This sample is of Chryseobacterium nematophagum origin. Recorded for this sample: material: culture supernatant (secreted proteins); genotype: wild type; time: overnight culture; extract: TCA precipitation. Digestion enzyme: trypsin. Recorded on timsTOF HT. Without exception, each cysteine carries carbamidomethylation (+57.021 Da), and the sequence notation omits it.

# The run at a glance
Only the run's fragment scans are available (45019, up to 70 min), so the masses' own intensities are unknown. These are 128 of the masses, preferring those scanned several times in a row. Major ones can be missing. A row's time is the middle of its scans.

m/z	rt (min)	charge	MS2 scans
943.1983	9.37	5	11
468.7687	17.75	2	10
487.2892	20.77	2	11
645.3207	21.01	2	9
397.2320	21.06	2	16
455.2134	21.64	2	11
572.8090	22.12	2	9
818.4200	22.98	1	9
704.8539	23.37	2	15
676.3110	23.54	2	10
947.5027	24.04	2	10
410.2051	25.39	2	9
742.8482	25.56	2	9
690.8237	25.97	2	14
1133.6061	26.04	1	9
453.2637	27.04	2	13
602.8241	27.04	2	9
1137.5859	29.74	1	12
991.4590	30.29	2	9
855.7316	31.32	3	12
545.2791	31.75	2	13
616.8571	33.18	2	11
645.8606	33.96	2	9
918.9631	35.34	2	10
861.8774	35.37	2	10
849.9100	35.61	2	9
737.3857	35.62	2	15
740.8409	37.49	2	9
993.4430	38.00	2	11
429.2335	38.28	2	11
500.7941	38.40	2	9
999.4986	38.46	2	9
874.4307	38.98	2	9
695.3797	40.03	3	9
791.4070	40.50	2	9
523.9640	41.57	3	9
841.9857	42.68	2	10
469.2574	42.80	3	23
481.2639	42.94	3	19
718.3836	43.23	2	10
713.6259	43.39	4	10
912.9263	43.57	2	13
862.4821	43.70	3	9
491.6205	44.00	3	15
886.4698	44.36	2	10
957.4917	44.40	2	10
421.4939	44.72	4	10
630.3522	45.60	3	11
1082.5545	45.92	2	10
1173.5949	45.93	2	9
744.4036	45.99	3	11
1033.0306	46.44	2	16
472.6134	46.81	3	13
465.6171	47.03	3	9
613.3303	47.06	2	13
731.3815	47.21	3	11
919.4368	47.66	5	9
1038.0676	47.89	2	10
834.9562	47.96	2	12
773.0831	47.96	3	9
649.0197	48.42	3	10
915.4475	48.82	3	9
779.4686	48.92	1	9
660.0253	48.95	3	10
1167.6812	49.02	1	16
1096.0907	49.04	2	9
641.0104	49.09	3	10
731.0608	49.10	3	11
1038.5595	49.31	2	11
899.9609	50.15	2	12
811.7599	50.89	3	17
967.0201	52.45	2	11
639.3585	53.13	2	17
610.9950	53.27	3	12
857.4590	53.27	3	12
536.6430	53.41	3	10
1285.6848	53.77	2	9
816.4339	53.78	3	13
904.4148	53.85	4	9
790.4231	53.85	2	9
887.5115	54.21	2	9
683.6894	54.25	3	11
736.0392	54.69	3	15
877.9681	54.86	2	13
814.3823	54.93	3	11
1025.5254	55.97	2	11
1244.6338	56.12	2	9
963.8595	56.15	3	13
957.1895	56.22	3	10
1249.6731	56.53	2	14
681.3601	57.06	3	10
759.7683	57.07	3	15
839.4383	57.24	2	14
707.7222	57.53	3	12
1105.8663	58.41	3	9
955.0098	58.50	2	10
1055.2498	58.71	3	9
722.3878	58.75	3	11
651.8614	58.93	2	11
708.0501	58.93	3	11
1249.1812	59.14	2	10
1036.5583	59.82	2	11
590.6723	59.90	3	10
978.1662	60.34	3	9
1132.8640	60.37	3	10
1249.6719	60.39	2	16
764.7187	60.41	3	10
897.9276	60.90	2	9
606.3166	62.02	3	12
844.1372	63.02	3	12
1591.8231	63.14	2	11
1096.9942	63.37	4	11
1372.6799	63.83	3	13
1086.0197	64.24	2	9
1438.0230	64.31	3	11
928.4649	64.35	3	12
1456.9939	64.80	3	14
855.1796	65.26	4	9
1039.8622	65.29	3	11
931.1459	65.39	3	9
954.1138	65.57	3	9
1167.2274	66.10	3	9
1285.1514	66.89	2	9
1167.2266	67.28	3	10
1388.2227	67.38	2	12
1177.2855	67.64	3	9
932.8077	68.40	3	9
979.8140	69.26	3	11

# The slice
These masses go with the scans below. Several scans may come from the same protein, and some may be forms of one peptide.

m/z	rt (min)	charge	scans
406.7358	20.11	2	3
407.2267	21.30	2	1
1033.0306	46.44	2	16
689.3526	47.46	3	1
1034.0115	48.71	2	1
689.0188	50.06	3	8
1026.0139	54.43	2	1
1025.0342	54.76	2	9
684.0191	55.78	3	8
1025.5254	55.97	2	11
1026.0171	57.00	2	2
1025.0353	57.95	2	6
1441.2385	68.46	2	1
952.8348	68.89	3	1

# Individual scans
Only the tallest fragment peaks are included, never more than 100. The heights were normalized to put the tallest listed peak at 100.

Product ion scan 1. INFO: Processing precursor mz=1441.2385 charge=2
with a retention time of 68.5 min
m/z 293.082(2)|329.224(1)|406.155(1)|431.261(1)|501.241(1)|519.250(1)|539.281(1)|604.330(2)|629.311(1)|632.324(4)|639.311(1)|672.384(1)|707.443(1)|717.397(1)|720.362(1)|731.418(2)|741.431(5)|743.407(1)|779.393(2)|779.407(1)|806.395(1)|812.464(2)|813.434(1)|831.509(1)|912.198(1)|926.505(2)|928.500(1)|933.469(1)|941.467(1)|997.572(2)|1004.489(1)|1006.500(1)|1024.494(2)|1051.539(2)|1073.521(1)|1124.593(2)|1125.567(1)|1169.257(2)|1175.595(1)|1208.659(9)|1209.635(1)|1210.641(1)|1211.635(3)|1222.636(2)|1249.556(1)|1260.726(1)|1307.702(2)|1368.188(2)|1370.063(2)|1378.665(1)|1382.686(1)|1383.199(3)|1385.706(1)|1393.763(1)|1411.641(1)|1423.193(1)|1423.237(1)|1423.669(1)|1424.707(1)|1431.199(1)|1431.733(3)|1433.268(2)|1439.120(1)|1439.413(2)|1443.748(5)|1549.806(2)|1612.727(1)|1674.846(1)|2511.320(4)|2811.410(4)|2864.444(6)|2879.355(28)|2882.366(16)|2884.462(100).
Ranked matches:
- LEEFIFSGTISGIYDPN(deam)GKAPVNINGK | 15%
- LEEFIFSGTISGIYDPNGKAPVNINGK via the M+1 peak | 10%
Protein: DUF4403 family protein (D1632_02545, A0A3M7LI18), if the peptide is right
Peaks accounted for under the best match:
741.431	y7
632.324	b5
997.572	y10
604.330	a5
812.464	y8
1024.494	b9
779.393	b6
1368.188	b26++
431.261	y4
501.241	b4-H2O
1210.641	y12 iso1
519.250	b4
1006.500	b9-H2O
1209.635	y12
1125.567	y22++

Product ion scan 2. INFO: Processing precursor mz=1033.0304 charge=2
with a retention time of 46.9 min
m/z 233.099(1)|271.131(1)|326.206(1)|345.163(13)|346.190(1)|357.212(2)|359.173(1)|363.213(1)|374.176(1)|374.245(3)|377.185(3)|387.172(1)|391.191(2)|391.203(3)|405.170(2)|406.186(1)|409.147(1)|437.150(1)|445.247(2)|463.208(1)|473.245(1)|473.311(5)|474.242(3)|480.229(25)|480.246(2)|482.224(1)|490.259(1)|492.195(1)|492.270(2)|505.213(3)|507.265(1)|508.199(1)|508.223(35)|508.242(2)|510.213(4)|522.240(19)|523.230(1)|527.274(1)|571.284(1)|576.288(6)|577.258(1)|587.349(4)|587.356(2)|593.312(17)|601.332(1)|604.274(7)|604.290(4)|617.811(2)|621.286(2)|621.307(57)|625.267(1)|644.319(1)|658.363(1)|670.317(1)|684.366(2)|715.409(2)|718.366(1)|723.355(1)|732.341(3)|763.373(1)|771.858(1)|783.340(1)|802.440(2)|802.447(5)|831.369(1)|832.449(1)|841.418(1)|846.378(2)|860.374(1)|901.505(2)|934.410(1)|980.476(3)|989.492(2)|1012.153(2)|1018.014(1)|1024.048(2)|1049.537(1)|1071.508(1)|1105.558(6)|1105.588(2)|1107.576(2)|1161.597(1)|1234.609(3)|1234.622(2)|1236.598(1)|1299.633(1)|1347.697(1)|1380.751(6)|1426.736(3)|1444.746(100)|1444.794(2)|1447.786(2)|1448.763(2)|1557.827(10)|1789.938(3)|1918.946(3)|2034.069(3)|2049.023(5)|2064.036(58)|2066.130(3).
Ranked matches:
- MVNYIPIEGM(ox)VSQNVLNK | 99%
Protein: DUF4403 family protein (D1632_02545, A0A3M7LI18)
Peaks accounted for:
1444.746	y13
621.307	b5
508.223	b4
480.229	a4
593.312	a5
345.163	b3
1557.827	y14
604.274	b5-NH3
1380.751	y13-CH4SO
1105.558	y10
473.311	y4
587.349	y5
1918.946	b17
377.185	internal VNY
374.245	y3
1234.609	y11
1426.736	y13-H2O
901.505	y8
715.409	y6
802.440	y7
617.811	y11++
357.212	y3-NH3
1347.697	y12
718.366	b6

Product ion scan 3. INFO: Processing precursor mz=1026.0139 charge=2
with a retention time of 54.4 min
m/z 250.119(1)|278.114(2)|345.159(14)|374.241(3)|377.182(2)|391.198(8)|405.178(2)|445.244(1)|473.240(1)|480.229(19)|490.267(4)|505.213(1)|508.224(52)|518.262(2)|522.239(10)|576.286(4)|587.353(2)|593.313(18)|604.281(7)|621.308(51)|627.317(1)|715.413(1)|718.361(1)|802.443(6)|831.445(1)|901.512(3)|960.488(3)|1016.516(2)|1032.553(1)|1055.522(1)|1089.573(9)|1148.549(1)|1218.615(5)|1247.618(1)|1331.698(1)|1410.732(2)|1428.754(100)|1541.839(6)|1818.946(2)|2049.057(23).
Ranked matches:
- MVNYIPIEGMVSQ(deam)NVLNK via the M+1 peak | 30%
- MVNYIPIEGMVSQ(deam)N(deam)VLNK | 5%
Protein: DUF4403 family protein (D1632_02545, A0A3M7LI18), if the peptide is right
Peaks accounted for under the best match:
508.224	b4
621.308	b5
480.229	a4
593.313	a5
345.159	b3
391.198	internal NYI
604.281	b5-NH3
490.267	internal VNYI
374.241	y3
960.488	b8
377.182	internal VNY
587.353	y5
1016.516	precursor-H2O++
1247.618	b11
831.445	b7
627.317	internal PIEGMV
718.361	b6
1148.549	b10

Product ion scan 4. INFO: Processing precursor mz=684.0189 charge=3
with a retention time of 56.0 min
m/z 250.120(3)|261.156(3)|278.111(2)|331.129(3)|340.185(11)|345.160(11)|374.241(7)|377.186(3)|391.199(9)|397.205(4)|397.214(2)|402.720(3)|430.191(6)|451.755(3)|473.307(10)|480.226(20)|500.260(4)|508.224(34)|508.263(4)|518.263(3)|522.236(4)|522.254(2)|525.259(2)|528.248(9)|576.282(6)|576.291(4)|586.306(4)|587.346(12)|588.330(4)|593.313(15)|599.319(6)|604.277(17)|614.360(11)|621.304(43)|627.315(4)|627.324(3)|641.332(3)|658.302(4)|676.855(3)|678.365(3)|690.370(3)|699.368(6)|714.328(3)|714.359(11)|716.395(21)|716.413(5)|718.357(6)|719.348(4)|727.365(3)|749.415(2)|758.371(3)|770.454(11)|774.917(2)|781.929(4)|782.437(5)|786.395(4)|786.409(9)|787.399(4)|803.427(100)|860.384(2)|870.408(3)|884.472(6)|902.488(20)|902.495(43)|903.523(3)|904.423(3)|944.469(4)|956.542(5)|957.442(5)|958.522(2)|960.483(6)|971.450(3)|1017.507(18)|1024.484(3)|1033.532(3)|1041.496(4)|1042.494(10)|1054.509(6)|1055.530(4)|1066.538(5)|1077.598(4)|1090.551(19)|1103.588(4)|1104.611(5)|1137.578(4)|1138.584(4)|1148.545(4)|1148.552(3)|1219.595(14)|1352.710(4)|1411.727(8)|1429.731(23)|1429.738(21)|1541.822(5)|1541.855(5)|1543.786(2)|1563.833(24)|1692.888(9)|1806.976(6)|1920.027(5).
Against scan 2, this peptide measures about 15.01 Da lighter. Shared peaks include that scan's b3, b4, b5, b6, y3, y4 and y5. Moved by the same mass: that scan's y10 to 1090.551, y11 to 1219.595, y13 to 1429.738.
Ranked matches:
- MVNYIPIEGMVSQ(deam)NVLNK | 60%
- MVNYIPIEGMVSQN(deam)VLNK | 40%
Protein: DUF4403 family protein (D1632_02545, A0A3M7LI18)
Peaks accounted for under the best match:
803.427	y7
902.495	y8
621.304	b5
508.224	b4
1429.738	y13
716.395	y6
480.226	a4
1090.551	y10
1017.507	b9
604.277	b5-NH3
593.313	a5
1219.595	y11
587.346	y5
340.185	internal PIE
345.160	b3
473.307	y4
391.199	internal NYI
528.248	internal PIEGM
1411.727	y13-H2O
374.241	y3
960.483	b8
430.191	internal VSQ(deam)N
884.472	y8-H2O
718.357	b6
699.368	y6-NH3
627.315	internal PIEGMV
508.263	y9-H2O++
787.399	y7-NH3 iso1
786.395	y7-NH3
1148.545	b10
397.205	internal PIEG
1033.532	y9
451.755	y8++
261.156	y2

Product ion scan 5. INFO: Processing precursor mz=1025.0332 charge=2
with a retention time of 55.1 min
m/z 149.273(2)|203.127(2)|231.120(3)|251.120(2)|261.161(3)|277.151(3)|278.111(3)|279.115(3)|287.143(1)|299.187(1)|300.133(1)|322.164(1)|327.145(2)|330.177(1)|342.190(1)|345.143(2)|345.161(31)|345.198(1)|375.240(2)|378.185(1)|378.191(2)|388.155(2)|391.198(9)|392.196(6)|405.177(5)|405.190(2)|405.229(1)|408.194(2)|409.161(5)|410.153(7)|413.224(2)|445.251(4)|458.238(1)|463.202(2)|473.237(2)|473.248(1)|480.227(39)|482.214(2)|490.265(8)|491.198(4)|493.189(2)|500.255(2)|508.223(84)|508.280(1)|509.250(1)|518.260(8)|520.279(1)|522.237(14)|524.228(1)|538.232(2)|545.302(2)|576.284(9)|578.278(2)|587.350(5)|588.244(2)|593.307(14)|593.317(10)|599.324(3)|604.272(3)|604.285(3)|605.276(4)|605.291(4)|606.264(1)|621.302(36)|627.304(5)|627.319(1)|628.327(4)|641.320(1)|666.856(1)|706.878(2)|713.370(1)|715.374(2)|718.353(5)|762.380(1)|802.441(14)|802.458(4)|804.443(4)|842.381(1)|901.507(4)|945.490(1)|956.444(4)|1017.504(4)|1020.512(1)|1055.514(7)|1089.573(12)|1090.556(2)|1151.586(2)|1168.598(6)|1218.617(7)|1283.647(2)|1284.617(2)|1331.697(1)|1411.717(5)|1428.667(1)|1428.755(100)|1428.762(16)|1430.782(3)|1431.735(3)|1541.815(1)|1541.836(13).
Relative to scan 2, this peptide measures about 15.99 Da lighter. Recurring here: that scan's b3, b4, b5, b6, y5, y7 and y8. Moved by the same mass: scan 2's y10 to 1089.573, y11 to 1218.617, y12 to 1331.697, y13 to 1428.755, y14 to 1541.836.
Ranked matches:
- MVNYIPIEGMVSQNVLNK | 99%
Protein: DUF4403 family protein (D1632_02545, A0A3M7LI18)
Peaks accounted for:
1428.755	y13
508.223	b4
480.227	a4
621.302	b5
345.161	b3
802.441	y7
593.307	a5
1541.836	y14
1089.573	y10
391.198	internal NYI
490.265	internal VNYI
1218.617	y11
1411.717	y13-NH3
718.353	b6
587.350	y5
491.198	b4-NH3
901.507	y8
1017.504	b9
261.161	y2
231.120	b2
604.285	b5-NH3
278.111	internal NY
327.145	b3-H2O
627.319	internal PIEGMV
1331.697	y12

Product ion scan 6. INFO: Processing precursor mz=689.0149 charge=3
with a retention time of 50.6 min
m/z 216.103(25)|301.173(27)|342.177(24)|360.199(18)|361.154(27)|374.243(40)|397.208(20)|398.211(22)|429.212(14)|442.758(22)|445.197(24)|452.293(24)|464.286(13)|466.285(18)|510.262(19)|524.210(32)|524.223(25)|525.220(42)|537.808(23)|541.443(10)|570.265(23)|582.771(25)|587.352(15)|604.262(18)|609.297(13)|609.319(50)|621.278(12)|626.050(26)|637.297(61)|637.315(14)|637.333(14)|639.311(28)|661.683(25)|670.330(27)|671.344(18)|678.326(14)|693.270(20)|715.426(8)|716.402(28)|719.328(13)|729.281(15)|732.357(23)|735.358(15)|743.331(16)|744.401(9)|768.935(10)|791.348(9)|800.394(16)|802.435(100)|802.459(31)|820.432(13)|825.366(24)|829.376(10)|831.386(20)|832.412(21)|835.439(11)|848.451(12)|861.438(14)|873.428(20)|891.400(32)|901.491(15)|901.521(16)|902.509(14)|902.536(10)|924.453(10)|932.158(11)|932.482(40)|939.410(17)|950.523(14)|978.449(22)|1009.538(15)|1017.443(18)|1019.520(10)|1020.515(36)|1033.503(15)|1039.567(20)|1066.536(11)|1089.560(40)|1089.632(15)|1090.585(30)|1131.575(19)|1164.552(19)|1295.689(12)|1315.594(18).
Same neutral mass as scan 2, in a different charge state, but 4 min later. A modification may sit on another residue here, which would move the fragments between the two sites. Recurring here: that scan's y3, y5, y7 and y8.
Ranked matches:
- M(ox)VNYIPIEGMVSQNVLNK | 99%
Protein: DUF4403 family protein (D1632_02545, A0A3M7LI18)
Peaks accounted for:
802.435	y7
637.297	b5
1089.560	y10
374.243	y3
361.154	b3
524.223	b4
1164.552	b10
901.521	y8
587.352	y5
1033.503	b9

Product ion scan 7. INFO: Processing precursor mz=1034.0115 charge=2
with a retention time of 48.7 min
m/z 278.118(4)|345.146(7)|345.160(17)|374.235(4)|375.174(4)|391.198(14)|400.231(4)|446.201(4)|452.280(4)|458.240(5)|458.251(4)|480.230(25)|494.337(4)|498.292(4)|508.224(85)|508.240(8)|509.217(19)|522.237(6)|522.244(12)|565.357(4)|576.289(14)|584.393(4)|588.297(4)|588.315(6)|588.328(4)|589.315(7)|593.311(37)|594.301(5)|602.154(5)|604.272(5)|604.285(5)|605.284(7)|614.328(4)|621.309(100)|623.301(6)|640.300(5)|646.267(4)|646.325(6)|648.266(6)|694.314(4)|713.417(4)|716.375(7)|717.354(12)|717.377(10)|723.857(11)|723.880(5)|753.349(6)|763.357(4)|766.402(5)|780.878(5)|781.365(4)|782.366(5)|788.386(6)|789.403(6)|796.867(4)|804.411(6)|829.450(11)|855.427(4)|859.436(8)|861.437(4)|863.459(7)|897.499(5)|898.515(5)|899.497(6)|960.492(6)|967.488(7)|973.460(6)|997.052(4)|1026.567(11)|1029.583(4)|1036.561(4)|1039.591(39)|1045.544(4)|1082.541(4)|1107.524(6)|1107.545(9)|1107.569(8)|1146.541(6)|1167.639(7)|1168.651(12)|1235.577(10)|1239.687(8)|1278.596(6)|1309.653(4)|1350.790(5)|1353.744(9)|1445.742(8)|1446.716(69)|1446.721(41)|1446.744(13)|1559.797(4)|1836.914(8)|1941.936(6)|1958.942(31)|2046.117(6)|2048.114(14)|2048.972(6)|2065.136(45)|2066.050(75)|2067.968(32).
Against scan 2, this peptide measures about 1.96 Da heavier. The peaks in common include scan 2's b3, b4, b5 and y3. Moved by the same mass: scan 2's y6 to 717.377, y7 to 804.411, y10 to 1107.545, y13 to 1446.716, y14 to 1559.797.
Ranked matches:
- MVNYIPIEGM(ox)VSQ(deam)N(deam)VLNK | 55%
- MVNYIPIEGM(ox)VSQN(deam)VLN(deam)K | 15%
- MVNYIPIEGM(ox)VSQ(deam)NVLN(deam)K | 15%
Protein: DUF4403 family protein (D1632_02545, A0A3M7LI18)
Peaks accounted for under the best match:
621.309	b5
508.224	b4
1446.716	y13
593.311	a5
480.230	a4
345.160	b3
391.198	internal NYI
723.857	y13++
717.377	y6
1107.545	y10
1836.914	y16
960.492	b8
1146.541	b10-H2O
804.411	y7
604.285	b5-NH3
1559.797	y14
588.328	y5
374.235	y3

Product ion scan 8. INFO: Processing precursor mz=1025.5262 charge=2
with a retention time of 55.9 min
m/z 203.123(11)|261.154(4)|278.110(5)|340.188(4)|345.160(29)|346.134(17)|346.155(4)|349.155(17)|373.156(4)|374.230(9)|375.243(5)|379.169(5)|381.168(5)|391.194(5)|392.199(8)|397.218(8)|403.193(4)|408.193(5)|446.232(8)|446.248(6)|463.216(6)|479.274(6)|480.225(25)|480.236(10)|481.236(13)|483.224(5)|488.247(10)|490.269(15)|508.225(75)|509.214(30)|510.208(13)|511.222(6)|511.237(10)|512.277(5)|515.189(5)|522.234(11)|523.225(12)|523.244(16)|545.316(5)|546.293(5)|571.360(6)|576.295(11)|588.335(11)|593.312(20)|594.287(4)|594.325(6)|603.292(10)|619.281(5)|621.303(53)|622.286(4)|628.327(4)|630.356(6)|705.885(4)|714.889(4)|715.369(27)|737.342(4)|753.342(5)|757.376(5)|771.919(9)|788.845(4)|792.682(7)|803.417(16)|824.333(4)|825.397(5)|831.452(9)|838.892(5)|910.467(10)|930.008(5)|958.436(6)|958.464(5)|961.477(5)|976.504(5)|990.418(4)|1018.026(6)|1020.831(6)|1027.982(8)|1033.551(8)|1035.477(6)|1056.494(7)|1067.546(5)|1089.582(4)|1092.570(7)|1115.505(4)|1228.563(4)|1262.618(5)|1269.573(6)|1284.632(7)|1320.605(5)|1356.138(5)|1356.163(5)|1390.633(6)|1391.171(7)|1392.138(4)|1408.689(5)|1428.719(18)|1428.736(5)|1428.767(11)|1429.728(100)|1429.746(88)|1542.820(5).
Relative to scan 5, the neutral mass is about 0.99 Da heavier. Recurring here: that scan's b3, b4, b5 and y2. Moved by the same mass: that scan's y5 to 588.335, y7 to 803.417, y13 to 1429.728, y14 to 1542.820.
Ranked matches:
- MVNYIPIEGMVSQN(deam)VLNK | 75%
- MVNYIPIEGMVSQNVLN(deam)K | 10%
- MVNYIPIEGMVSQ(deam)NVLNK | 5%
Protein: DUF4403 family protein (D1632_02545, A0A3M7LI18)
Peaks accounted for under the best match:
1429.728	y13
508.225	b4
621.303	b5
345.160	b3
715.369	y13++
480.225	a4
593.312	a5
803.417	y7
490.269	internal VNYI
203.123	a2
588.335	y5
603.292	b5-H2O
488.247	internal NYIP
910.467	y16++
771.919	y14++
831.452	b7
1033.551	y9
1542.820	y14
340.188	internal PIE
261.154	y2

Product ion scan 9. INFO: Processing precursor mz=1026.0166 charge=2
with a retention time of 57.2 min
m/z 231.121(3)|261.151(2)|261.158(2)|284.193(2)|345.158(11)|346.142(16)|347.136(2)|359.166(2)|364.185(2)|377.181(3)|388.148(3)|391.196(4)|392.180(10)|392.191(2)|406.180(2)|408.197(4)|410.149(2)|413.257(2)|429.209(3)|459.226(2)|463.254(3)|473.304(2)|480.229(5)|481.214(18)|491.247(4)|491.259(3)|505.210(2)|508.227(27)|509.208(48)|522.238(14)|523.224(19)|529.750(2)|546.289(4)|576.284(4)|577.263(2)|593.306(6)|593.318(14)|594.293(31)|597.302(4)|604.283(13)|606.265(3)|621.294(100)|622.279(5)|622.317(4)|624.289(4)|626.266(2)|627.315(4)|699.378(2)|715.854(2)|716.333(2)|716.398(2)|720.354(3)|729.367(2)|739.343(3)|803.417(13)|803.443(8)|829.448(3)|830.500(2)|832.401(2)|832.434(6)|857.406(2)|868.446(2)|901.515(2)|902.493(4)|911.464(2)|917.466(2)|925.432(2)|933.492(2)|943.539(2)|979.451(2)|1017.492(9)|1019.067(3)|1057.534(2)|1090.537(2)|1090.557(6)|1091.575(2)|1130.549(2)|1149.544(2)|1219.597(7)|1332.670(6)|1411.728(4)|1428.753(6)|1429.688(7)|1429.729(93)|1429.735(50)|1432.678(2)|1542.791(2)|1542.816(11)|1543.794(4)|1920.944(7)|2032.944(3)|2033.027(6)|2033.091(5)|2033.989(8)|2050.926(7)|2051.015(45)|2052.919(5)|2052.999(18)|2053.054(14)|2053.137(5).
Ranked matches:
- MVN(deam)YIPIEGMVSQN(deam)VLNK | 60%
- MVN(deam)YIPIEGMVSQ(deam)NVLNK | 35%
Protein: DUF4403 family protein (D1632_02545, A0A3M7LI18)
Peaks accounted for under the best match:
1429.735	y13
509.208	b4
2051.015	precursor
594.293	a5
481.214	a4
346.142	b3
604.283	b5-H2O
803.417	y7
1542.816	y14
392.180	internal N(deam)YI
1017.492	precursor-NH3++
1219.597	y11
1332.670	y12
832.434	b7
1090.557	y10
622.279	b5
491.247	internal VN(deam)YI
627.315	internal PIEGMV
902.493	y8
1411.728	y13-H2O
231.121	b2
716.398	y6
1149.544	b10
473.304	y4
699.378	y6-NH3
261.158	y2

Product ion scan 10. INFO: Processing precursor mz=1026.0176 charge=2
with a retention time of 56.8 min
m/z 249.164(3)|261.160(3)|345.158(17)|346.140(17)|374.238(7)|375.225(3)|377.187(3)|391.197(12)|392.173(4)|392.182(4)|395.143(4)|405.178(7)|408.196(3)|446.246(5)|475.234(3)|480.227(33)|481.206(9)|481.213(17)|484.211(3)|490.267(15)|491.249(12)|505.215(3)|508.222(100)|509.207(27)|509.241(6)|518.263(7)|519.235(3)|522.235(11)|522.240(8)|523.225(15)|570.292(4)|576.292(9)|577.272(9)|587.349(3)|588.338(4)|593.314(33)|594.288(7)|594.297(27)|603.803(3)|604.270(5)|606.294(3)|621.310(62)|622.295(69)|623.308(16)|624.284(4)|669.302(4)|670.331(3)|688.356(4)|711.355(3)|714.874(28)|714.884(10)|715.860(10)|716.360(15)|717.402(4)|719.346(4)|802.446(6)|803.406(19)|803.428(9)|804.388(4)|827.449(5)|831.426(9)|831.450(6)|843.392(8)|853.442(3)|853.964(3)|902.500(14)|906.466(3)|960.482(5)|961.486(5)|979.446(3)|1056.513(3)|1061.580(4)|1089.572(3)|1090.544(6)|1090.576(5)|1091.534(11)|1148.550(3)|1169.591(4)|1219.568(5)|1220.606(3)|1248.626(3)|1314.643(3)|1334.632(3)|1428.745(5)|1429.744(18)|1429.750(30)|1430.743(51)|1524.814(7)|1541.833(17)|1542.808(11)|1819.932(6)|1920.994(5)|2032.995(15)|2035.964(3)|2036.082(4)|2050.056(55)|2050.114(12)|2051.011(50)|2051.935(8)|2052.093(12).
Ranked matches:
- MVNYIPIEGMVSQN(deam)VLNK via the M+1 peak | 65%
- MVNYIPIEGMVSQ(deam)NVLNK via the M+1 peak | 25%
Protein: DUF4403 family protein (D1632_02545, A0A3M7LI18)
Peaks accounted for under the best match:
508.222	b4
621.310	b5
1430.743	y13 iso1
480.227	a4
593.314	a5
1429.744	y13
345.158	b3
490.267	internal VNYI
902.500	y8
391.197	internal NYI
1542.808	y14
803.428	y7
374.238	y3
1524.814	y14-H2O
1090.544	y10
831.450	b7
1819.932	y16
961.486	b8 iso1
604.270	b5-NH3
960.482	b8
588.338	y5
261.160	y2
1334.632	b12
1148.550	b10
853.442	y15++

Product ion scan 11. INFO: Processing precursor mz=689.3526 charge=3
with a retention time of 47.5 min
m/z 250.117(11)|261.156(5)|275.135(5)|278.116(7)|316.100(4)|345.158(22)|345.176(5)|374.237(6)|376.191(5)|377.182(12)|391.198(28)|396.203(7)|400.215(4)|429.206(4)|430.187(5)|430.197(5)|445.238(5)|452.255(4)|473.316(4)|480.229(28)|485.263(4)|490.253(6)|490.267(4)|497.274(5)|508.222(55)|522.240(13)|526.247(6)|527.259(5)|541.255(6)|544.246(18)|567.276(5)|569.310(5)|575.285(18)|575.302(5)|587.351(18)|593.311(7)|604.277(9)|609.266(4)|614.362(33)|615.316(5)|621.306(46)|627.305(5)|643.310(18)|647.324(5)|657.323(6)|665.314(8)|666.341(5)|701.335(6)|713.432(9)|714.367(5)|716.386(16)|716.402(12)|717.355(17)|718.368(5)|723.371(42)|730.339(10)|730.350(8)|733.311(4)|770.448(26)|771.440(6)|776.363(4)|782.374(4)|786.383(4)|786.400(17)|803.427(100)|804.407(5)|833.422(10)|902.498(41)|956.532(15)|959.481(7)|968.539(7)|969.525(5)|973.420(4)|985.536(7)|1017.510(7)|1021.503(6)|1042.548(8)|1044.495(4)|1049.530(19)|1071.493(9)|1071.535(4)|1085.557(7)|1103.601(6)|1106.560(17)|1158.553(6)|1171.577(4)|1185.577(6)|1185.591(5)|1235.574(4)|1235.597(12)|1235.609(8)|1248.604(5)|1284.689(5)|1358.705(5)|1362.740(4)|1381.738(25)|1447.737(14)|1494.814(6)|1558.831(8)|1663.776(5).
Against scan 2, this peptide measures about 0.99 Da heavier. Recurring here: that scan's b3, b4, b5, b6, y3, y4 and y5. Moved by the same mass: that scan's y6 to 716.386, y7 to 803.427, y8 to 902.498, y10 to 1106.560, y11 to 1235.597.
Ranked matches:
- MVNYIPIEGM(ox)VSQ(deam)NVLNK | 98%
Protein: DUF4403 family protein (D1632_02545, A0A3M7LI18)
Peaks accounted for:
803.427	y7
508.222	b4
621.306	b5
723.371	y13++
902.498	y8
480.229	a4
391.198	internal NYI
1381.738	y13-CH4SO
345.158	b3
1049.530	y9
544.246	internal PIEGM(ox)
643.310	internal PIEGM(ox)V
587.351	y5
1106.560	y10
786.400	y7-NH3
716.386	y6
377.182	internal VNY
1235.597	y11
250.117	internal NY-CO
604.277	b5-NH3
1558.831	y14
1042.548	y10-CH4SO
985.536	y9-CH4SO
278.116	internal NY
959.481	y17-NH3++
1017.510	b9
593.311	a5
701.335	b6-NH3
374.237	y3
1494.814	y14-CH4SO
714.367	y13-H2O++
666.341	y12-NH3++
718.368	b6
261.156	y2
430.197	internal VSQ(deam)N
1284.689	y12-CH4SO
490.267	internal VNYI
473.316	y4

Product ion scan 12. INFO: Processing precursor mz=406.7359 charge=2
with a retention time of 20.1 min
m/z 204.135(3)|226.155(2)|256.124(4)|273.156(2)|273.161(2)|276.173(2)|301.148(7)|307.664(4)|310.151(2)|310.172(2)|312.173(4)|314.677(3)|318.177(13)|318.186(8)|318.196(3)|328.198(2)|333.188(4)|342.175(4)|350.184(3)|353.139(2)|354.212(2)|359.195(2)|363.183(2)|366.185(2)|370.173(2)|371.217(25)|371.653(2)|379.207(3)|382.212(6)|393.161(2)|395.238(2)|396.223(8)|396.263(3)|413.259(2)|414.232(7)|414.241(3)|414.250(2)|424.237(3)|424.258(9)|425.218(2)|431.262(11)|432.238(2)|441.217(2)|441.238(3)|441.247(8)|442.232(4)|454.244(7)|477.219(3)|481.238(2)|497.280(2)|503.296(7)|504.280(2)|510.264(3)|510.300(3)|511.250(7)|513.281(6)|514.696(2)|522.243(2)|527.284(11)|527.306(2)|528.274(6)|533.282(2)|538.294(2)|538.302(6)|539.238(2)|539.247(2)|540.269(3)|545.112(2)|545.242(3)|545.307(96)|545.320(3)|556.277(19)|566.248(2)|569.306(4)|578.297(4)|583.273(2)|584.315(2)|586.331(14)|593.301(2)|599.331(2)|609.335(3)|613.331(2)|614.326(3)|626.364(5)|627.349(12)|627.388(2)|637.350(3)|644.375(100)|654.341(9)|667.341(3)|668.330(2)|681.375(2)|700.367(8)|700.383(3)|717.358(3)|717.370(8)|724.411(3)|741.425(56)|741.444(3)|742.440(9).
Ranked matches:
- APVNINGK | 99%
Protein: DUF4403 family protein (D1632_02545, A0A3M7LI18)
Peaks accounted for:
644.375	y6
545.307	y5
741.425	y7
371.217	y7++
318.177	y3
627.349	y6-NH3
431.262	y4
424.258	internal PVNI
441.247	internal VNIN
301.148	y3-NH3
414.232	y4-NH3
382.212	b4
538.302	internal PVNIN
528.274	y5-NH3
342.175	internal NIN
204.135	y2
609.335	b6
273.156	y5++
354.212	a4

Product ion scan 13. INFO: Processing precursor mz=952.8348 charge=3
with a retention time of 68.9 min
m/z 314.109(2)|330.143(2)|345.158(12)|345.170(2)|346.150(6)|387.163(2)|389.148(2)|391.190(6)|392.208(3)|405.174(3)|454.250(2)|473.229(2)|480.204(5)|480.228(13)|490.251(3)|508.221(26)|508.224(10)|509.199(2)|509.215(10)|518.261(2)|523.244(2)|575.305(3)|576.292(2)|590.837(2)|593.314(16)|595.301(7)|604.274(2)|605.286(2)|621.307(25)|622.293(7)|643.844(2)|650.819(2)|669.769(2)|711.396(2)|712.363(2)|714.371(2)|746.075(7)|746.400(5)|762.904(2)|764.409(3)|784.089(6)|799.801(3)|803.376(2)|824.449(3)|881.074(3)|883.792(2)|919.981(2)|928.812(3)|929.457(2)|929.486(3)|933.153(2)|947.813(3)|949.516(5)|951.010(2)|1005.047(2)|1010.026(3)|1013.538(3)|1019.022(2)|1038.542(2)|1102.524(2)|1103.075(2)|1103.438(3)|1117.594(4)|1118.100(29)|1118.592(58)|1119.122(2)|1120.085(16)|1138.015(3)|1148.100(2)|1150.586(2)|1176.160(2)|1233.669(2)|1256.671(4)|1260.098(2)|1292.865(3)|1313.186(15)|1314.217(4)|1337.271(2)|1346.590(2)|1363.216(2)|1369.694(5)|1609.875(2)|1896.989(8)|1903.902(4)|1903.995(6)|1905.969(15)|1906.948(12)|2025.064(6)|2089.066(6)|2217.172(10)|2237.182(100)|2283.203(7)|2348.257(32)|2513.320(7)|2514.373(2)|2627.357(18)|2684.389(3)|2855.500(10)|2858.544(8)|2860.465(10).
Ranked matches:
- MVNYIPIEGMVSQNVLNKIHN(deam)IEAK via the M+1 peak | 55%
- MVNYIPIEGMVSQ(deam)NVLNKIHN(deam)IEAK | 15%
- MVNYIPIEGMVSQN(deam)VLNKIHN(deam)IEAK | 10%
Protein: DUF4403 family protein (D1632_02545, A0A3M7LI18)
Peaks accounted for under the best match:
2348.257	y21
1118.100	y20++
508.221	b4
621.307	b5
593.314	a5
1313.186	y23++
480.228	a4
345.158	b3
2217.172	y20-H2O
2025.064	y18
575.305	y5
712.363	y6
919.981	y16++
330.143	internal SQN
604.274	b5-NH3
590.837	y10++

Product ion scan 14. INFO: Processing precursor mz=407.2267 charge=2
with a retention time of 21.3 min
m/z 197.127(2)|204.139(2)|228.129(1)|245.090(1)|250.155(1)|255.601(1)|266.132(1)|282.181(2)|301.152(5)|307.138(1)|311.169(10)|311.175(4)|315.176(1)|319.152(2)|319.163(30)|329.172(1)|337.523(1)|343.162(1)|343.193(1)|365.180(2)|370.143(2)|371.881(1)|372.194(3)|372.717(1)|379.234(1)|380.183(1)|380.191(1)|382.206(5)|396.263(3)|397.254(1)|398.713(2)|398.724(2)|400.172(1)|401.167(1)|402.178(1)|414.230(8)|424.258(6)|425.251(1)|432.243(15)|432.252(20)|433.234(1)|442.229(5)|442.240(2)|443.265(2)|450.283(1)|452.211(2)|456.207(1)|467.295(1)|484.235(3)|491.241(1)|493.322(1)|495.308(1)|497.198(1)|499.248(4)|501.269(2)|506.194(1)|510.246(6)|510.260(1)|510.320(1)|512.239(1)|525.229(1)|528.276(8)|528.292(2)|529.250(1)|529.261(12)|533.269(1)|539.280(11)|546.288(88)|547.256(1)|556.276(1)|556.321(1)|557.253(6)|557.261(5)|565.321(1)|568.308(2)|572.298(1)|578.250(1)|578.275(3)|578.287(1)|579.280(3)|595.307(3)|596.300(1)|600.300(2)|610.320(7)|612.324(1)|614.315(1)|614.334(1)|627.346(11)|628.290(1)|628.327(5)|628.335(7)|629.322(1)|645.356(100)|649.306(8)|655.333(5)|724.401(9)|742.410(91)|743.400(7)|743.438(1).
Relative to scan 12, the neutral mass is about 0.98 Da heavier. Shared peaks include scan 12's b4. Shifted by that mass: scan 12's b6 to 610.320, y3 to 319.163, y4 to 432.243, y5 to 546.288, y6 to 645.356.
Ranked matches:
- APVNIN(deam)GK | 98%
Protein: DUF4403 family protein (D1632_02545, A0A3M7LI18)
Peaks accounted for:
645.356	y6
742.410	y7
546.288	y5
319.163	y3
432.243	y4
529.261	y5-NH3
539.280	internal PVNIN(deam)
311.169	internal PVN
610.320	b6
424.258	internal PVNI
382.206	b4
442.229	internal VNIN(deam)
628.327	y6-NH3
301.152	y3-H2O
365.180	b4-NH3
398.713	precursor-NH3++
197.127	internal PV
596.300	internal PVNIN(deam)G
250.155	b3-H2O
343.162	internal NIN(deam)

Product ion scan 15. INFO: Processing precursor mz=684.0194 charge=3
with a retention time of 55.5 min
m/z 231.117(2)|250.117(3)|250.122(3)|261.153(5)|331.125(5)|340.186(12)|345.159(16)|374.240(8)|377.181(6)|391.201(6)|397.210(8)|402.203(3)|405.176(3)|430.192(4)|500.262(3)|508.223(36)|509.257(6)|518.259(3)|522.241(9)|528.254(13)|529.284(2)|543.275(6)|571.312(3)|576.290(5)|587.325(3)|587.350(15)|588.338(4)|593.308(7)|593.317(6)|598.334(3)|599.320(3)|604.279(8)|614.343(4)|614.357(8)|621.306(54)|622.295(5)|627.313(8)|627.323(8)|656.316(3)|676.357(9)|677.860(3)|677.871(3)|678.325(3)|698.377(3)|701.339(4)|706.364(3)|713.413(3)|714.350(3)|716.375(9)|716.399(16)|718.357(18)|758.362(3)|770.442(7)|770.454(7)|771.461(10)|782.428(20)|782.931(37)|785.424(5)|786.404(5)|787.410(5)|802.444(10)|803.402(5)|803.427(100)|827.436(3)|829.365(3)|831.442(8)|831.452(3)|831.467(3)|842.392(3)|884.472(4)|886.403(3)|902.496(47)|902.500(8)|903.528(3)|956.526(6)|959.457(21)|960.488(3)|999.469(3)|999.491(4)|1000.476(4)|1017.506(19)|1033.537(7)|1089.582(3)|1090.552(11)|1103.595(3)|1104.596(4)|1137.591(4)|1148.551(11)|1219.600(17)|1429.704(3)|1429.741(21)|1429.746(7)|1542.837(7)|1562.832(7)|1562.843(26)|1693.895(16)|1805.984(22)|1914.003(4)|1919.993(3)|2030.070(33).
Relative to scan 5, the neutral mass is about 0.98 Da heavier. Recurring here: that scan's b2, b3, b4, b5, b6, b9, y2 and y5. Moved by the same mass: scan 5's y7 to 803.427, y8 to 902.496, y10 to 1090.552, y11 to 1219.600, y13 to 1429.741.
Ranked matches:
- MVNYIPIEGMVSQ(deam)NVLNK | 75%
- MVNYIPIEGMVSQN(deam)VLNK | 25%
Protein: DUF4403 family protein (D1632_02545, A0A3M7LI18)
Peaks accounted for under the best match:
803.427	y7
621.306	b5
902.496	y8
508.223	b4
1429.741	y13
1017.506	b9
718.357	b6
1219.600	y11
345.159	b3
716.399	y6
587.350	y5
340.186	internal PIE
1148.551	b10
1090.552	y10
397.210	internal PIEG
831.442	b7
627.313	internal PIEGMV
374.240	y3
604.279	b5-NH3
1033.537	y9
593.308	a5
1542.837	y14
391.201	internal NYI
377.181	internal VNY
261.153	y2
331.125	internal SQ(deam)N
785.424	y7-H2O
787.410	y7-NH3 iso1
786.404	y7-NH3
1000.476	b9-NH3
884.472	y8-H2O
701.339	b6-NH3
999.491	b9-H2O
430.192	internal VSQ(deam)N
706.364	y13-H2O++
960.488	b8
231.117	b2

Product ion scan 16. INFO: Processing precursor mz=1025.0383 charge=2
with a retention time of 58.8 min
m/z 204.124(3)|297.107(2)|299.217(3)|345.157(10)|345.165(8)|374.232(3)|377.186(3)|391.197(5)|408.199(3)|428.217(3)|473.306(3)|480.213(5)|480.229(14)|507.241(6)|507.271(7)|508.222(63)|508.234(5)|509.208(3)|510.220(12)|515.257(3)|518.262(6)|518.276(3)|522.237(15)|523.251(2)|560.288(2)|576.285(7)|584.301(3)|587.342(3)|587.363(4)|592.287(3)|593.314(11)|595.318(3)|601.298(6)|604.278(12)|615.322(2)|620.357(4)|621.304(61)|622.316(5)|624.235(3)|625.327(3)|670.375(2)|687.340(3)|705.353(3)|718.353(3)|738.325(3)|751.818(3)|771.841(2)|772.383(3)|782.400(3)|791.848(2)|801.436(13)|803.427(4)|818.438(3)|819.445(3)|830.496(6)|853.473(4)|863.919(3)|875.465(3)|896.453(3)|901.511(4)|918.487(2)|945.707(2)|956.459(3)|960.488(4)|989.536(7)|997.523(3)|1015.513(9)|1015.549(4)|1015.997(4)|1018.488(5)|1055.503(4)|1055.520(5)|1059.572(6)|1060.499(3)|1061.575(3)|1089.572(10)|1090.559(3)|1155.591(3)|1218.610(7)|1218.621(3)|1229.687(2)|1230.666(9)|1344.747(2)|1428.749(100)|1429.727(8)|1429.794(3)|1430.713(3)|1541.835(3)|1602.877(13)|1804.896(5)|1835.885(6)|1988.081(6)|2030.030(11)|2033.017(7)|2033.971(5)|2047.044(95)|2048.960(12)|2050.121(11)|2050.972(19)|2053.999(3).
Same precursor as scan 5, but 4 min later. Shared peaks include scan 5's b5, b6, y5, y8, y10, y11, y13 and y14.
Ranked matches:
- MVNYIPIEGMVSQNVLNK | 99%
Protein: DUF4403 family protein (D1632_02545, A0A3M7LI18)
Peaks accounted for:
1428.749	y13
508.222	b4
621.304	b5
480.229	a4
604.278	b5-NH3
593.314	a5
345.157	b3
1089.572	y10
1015.513	y9-NH3
1218.610	y11
601.298	y11-NH3++
391.197	internal NYI
901.511	y8
960.488	b8
718.353	b6
587.342	y5
473.306	y4
1541.835	y14

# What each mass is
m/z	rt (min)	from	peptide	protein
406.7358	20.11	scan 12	APVNINGK	DUF4403 family protein (A0A3M7LI18)
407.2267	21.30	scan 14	APVNIN(deam)GK	DUF4403 family protein (A0A3M7LI18)
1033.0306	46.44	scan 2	MVNYIPIEGM(ox)VSQNVLNK	DUF4403 family protein (A0A3M7LI18)
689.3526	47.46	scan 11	MVNYIPIEGM(ox)VSQ(deam)NVLNK	DUF4403 family protein (A0A3M7LI18)
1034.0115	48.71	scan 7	MVNYIPIEGM(ox)VSQ(deam)N(deam)VLNK (site uncertain)	DUF4403 family protein (A0A3M7LI18)
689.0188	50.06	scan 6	M(ox)VNYIPIEGMVSQNVLNK	DUF4403 family protein (A0A3M7LI18)
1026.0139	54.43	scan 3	MVNYIPIEGMVSQ(deam)NVLNK via the M+1 peak (only a guess)	DUF4403 family protein (A0A3M7LI18), if the peptide is right
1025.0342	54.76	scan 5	MVNYIPIEGMVSQNVLNK	DUF4403 family protein (A0A3M7LI18)
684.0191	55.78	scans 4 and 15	MVNYIPIEGMVSQ(deam)NVLNK (site uncertain)	DUF4403 family protein (A0A3M7LI18)
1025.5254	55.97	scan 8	MVNYIPIEGMVSQN(deam)VLNK (site uncertain)	DUF4403 family protein (A0A3M7LI18)
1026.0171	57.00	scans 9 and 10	MVNYIPIEGMVSQN(deam)VLNK via the M+1 peak (uncertain)	DUF4403 family protein (A0A3M7LI18)
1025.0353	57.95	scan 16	MVNYIPIEGMVSQNVLNK	DUF4403 family protein (A0A3M7LI18)
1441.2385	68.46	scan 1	LEEFIFSGTISGIYDPN(deam)GKAPVNINGK (only a guess)	DUF4403 family protein (A0A3M7LI18), if the peptide is right
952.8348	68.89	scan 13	MVNYIPIEGMVSQNVLNKIHN(deam)IEAK via the M+1 peak (modification uncertain)	DUF4403 family protein (A0A3M7LI18)

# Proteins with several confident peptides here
- Scans 2, 4, 5, 6, 7, 8, 9, 10, 11, 12, 13, 14, 15 and 16: 3 peptides of DUF4403 family protein (D1632_02545, A0A3M7LI18). These scans cover residues 159-191 of its 443 residues. Scans 1 and 3 may belong here too.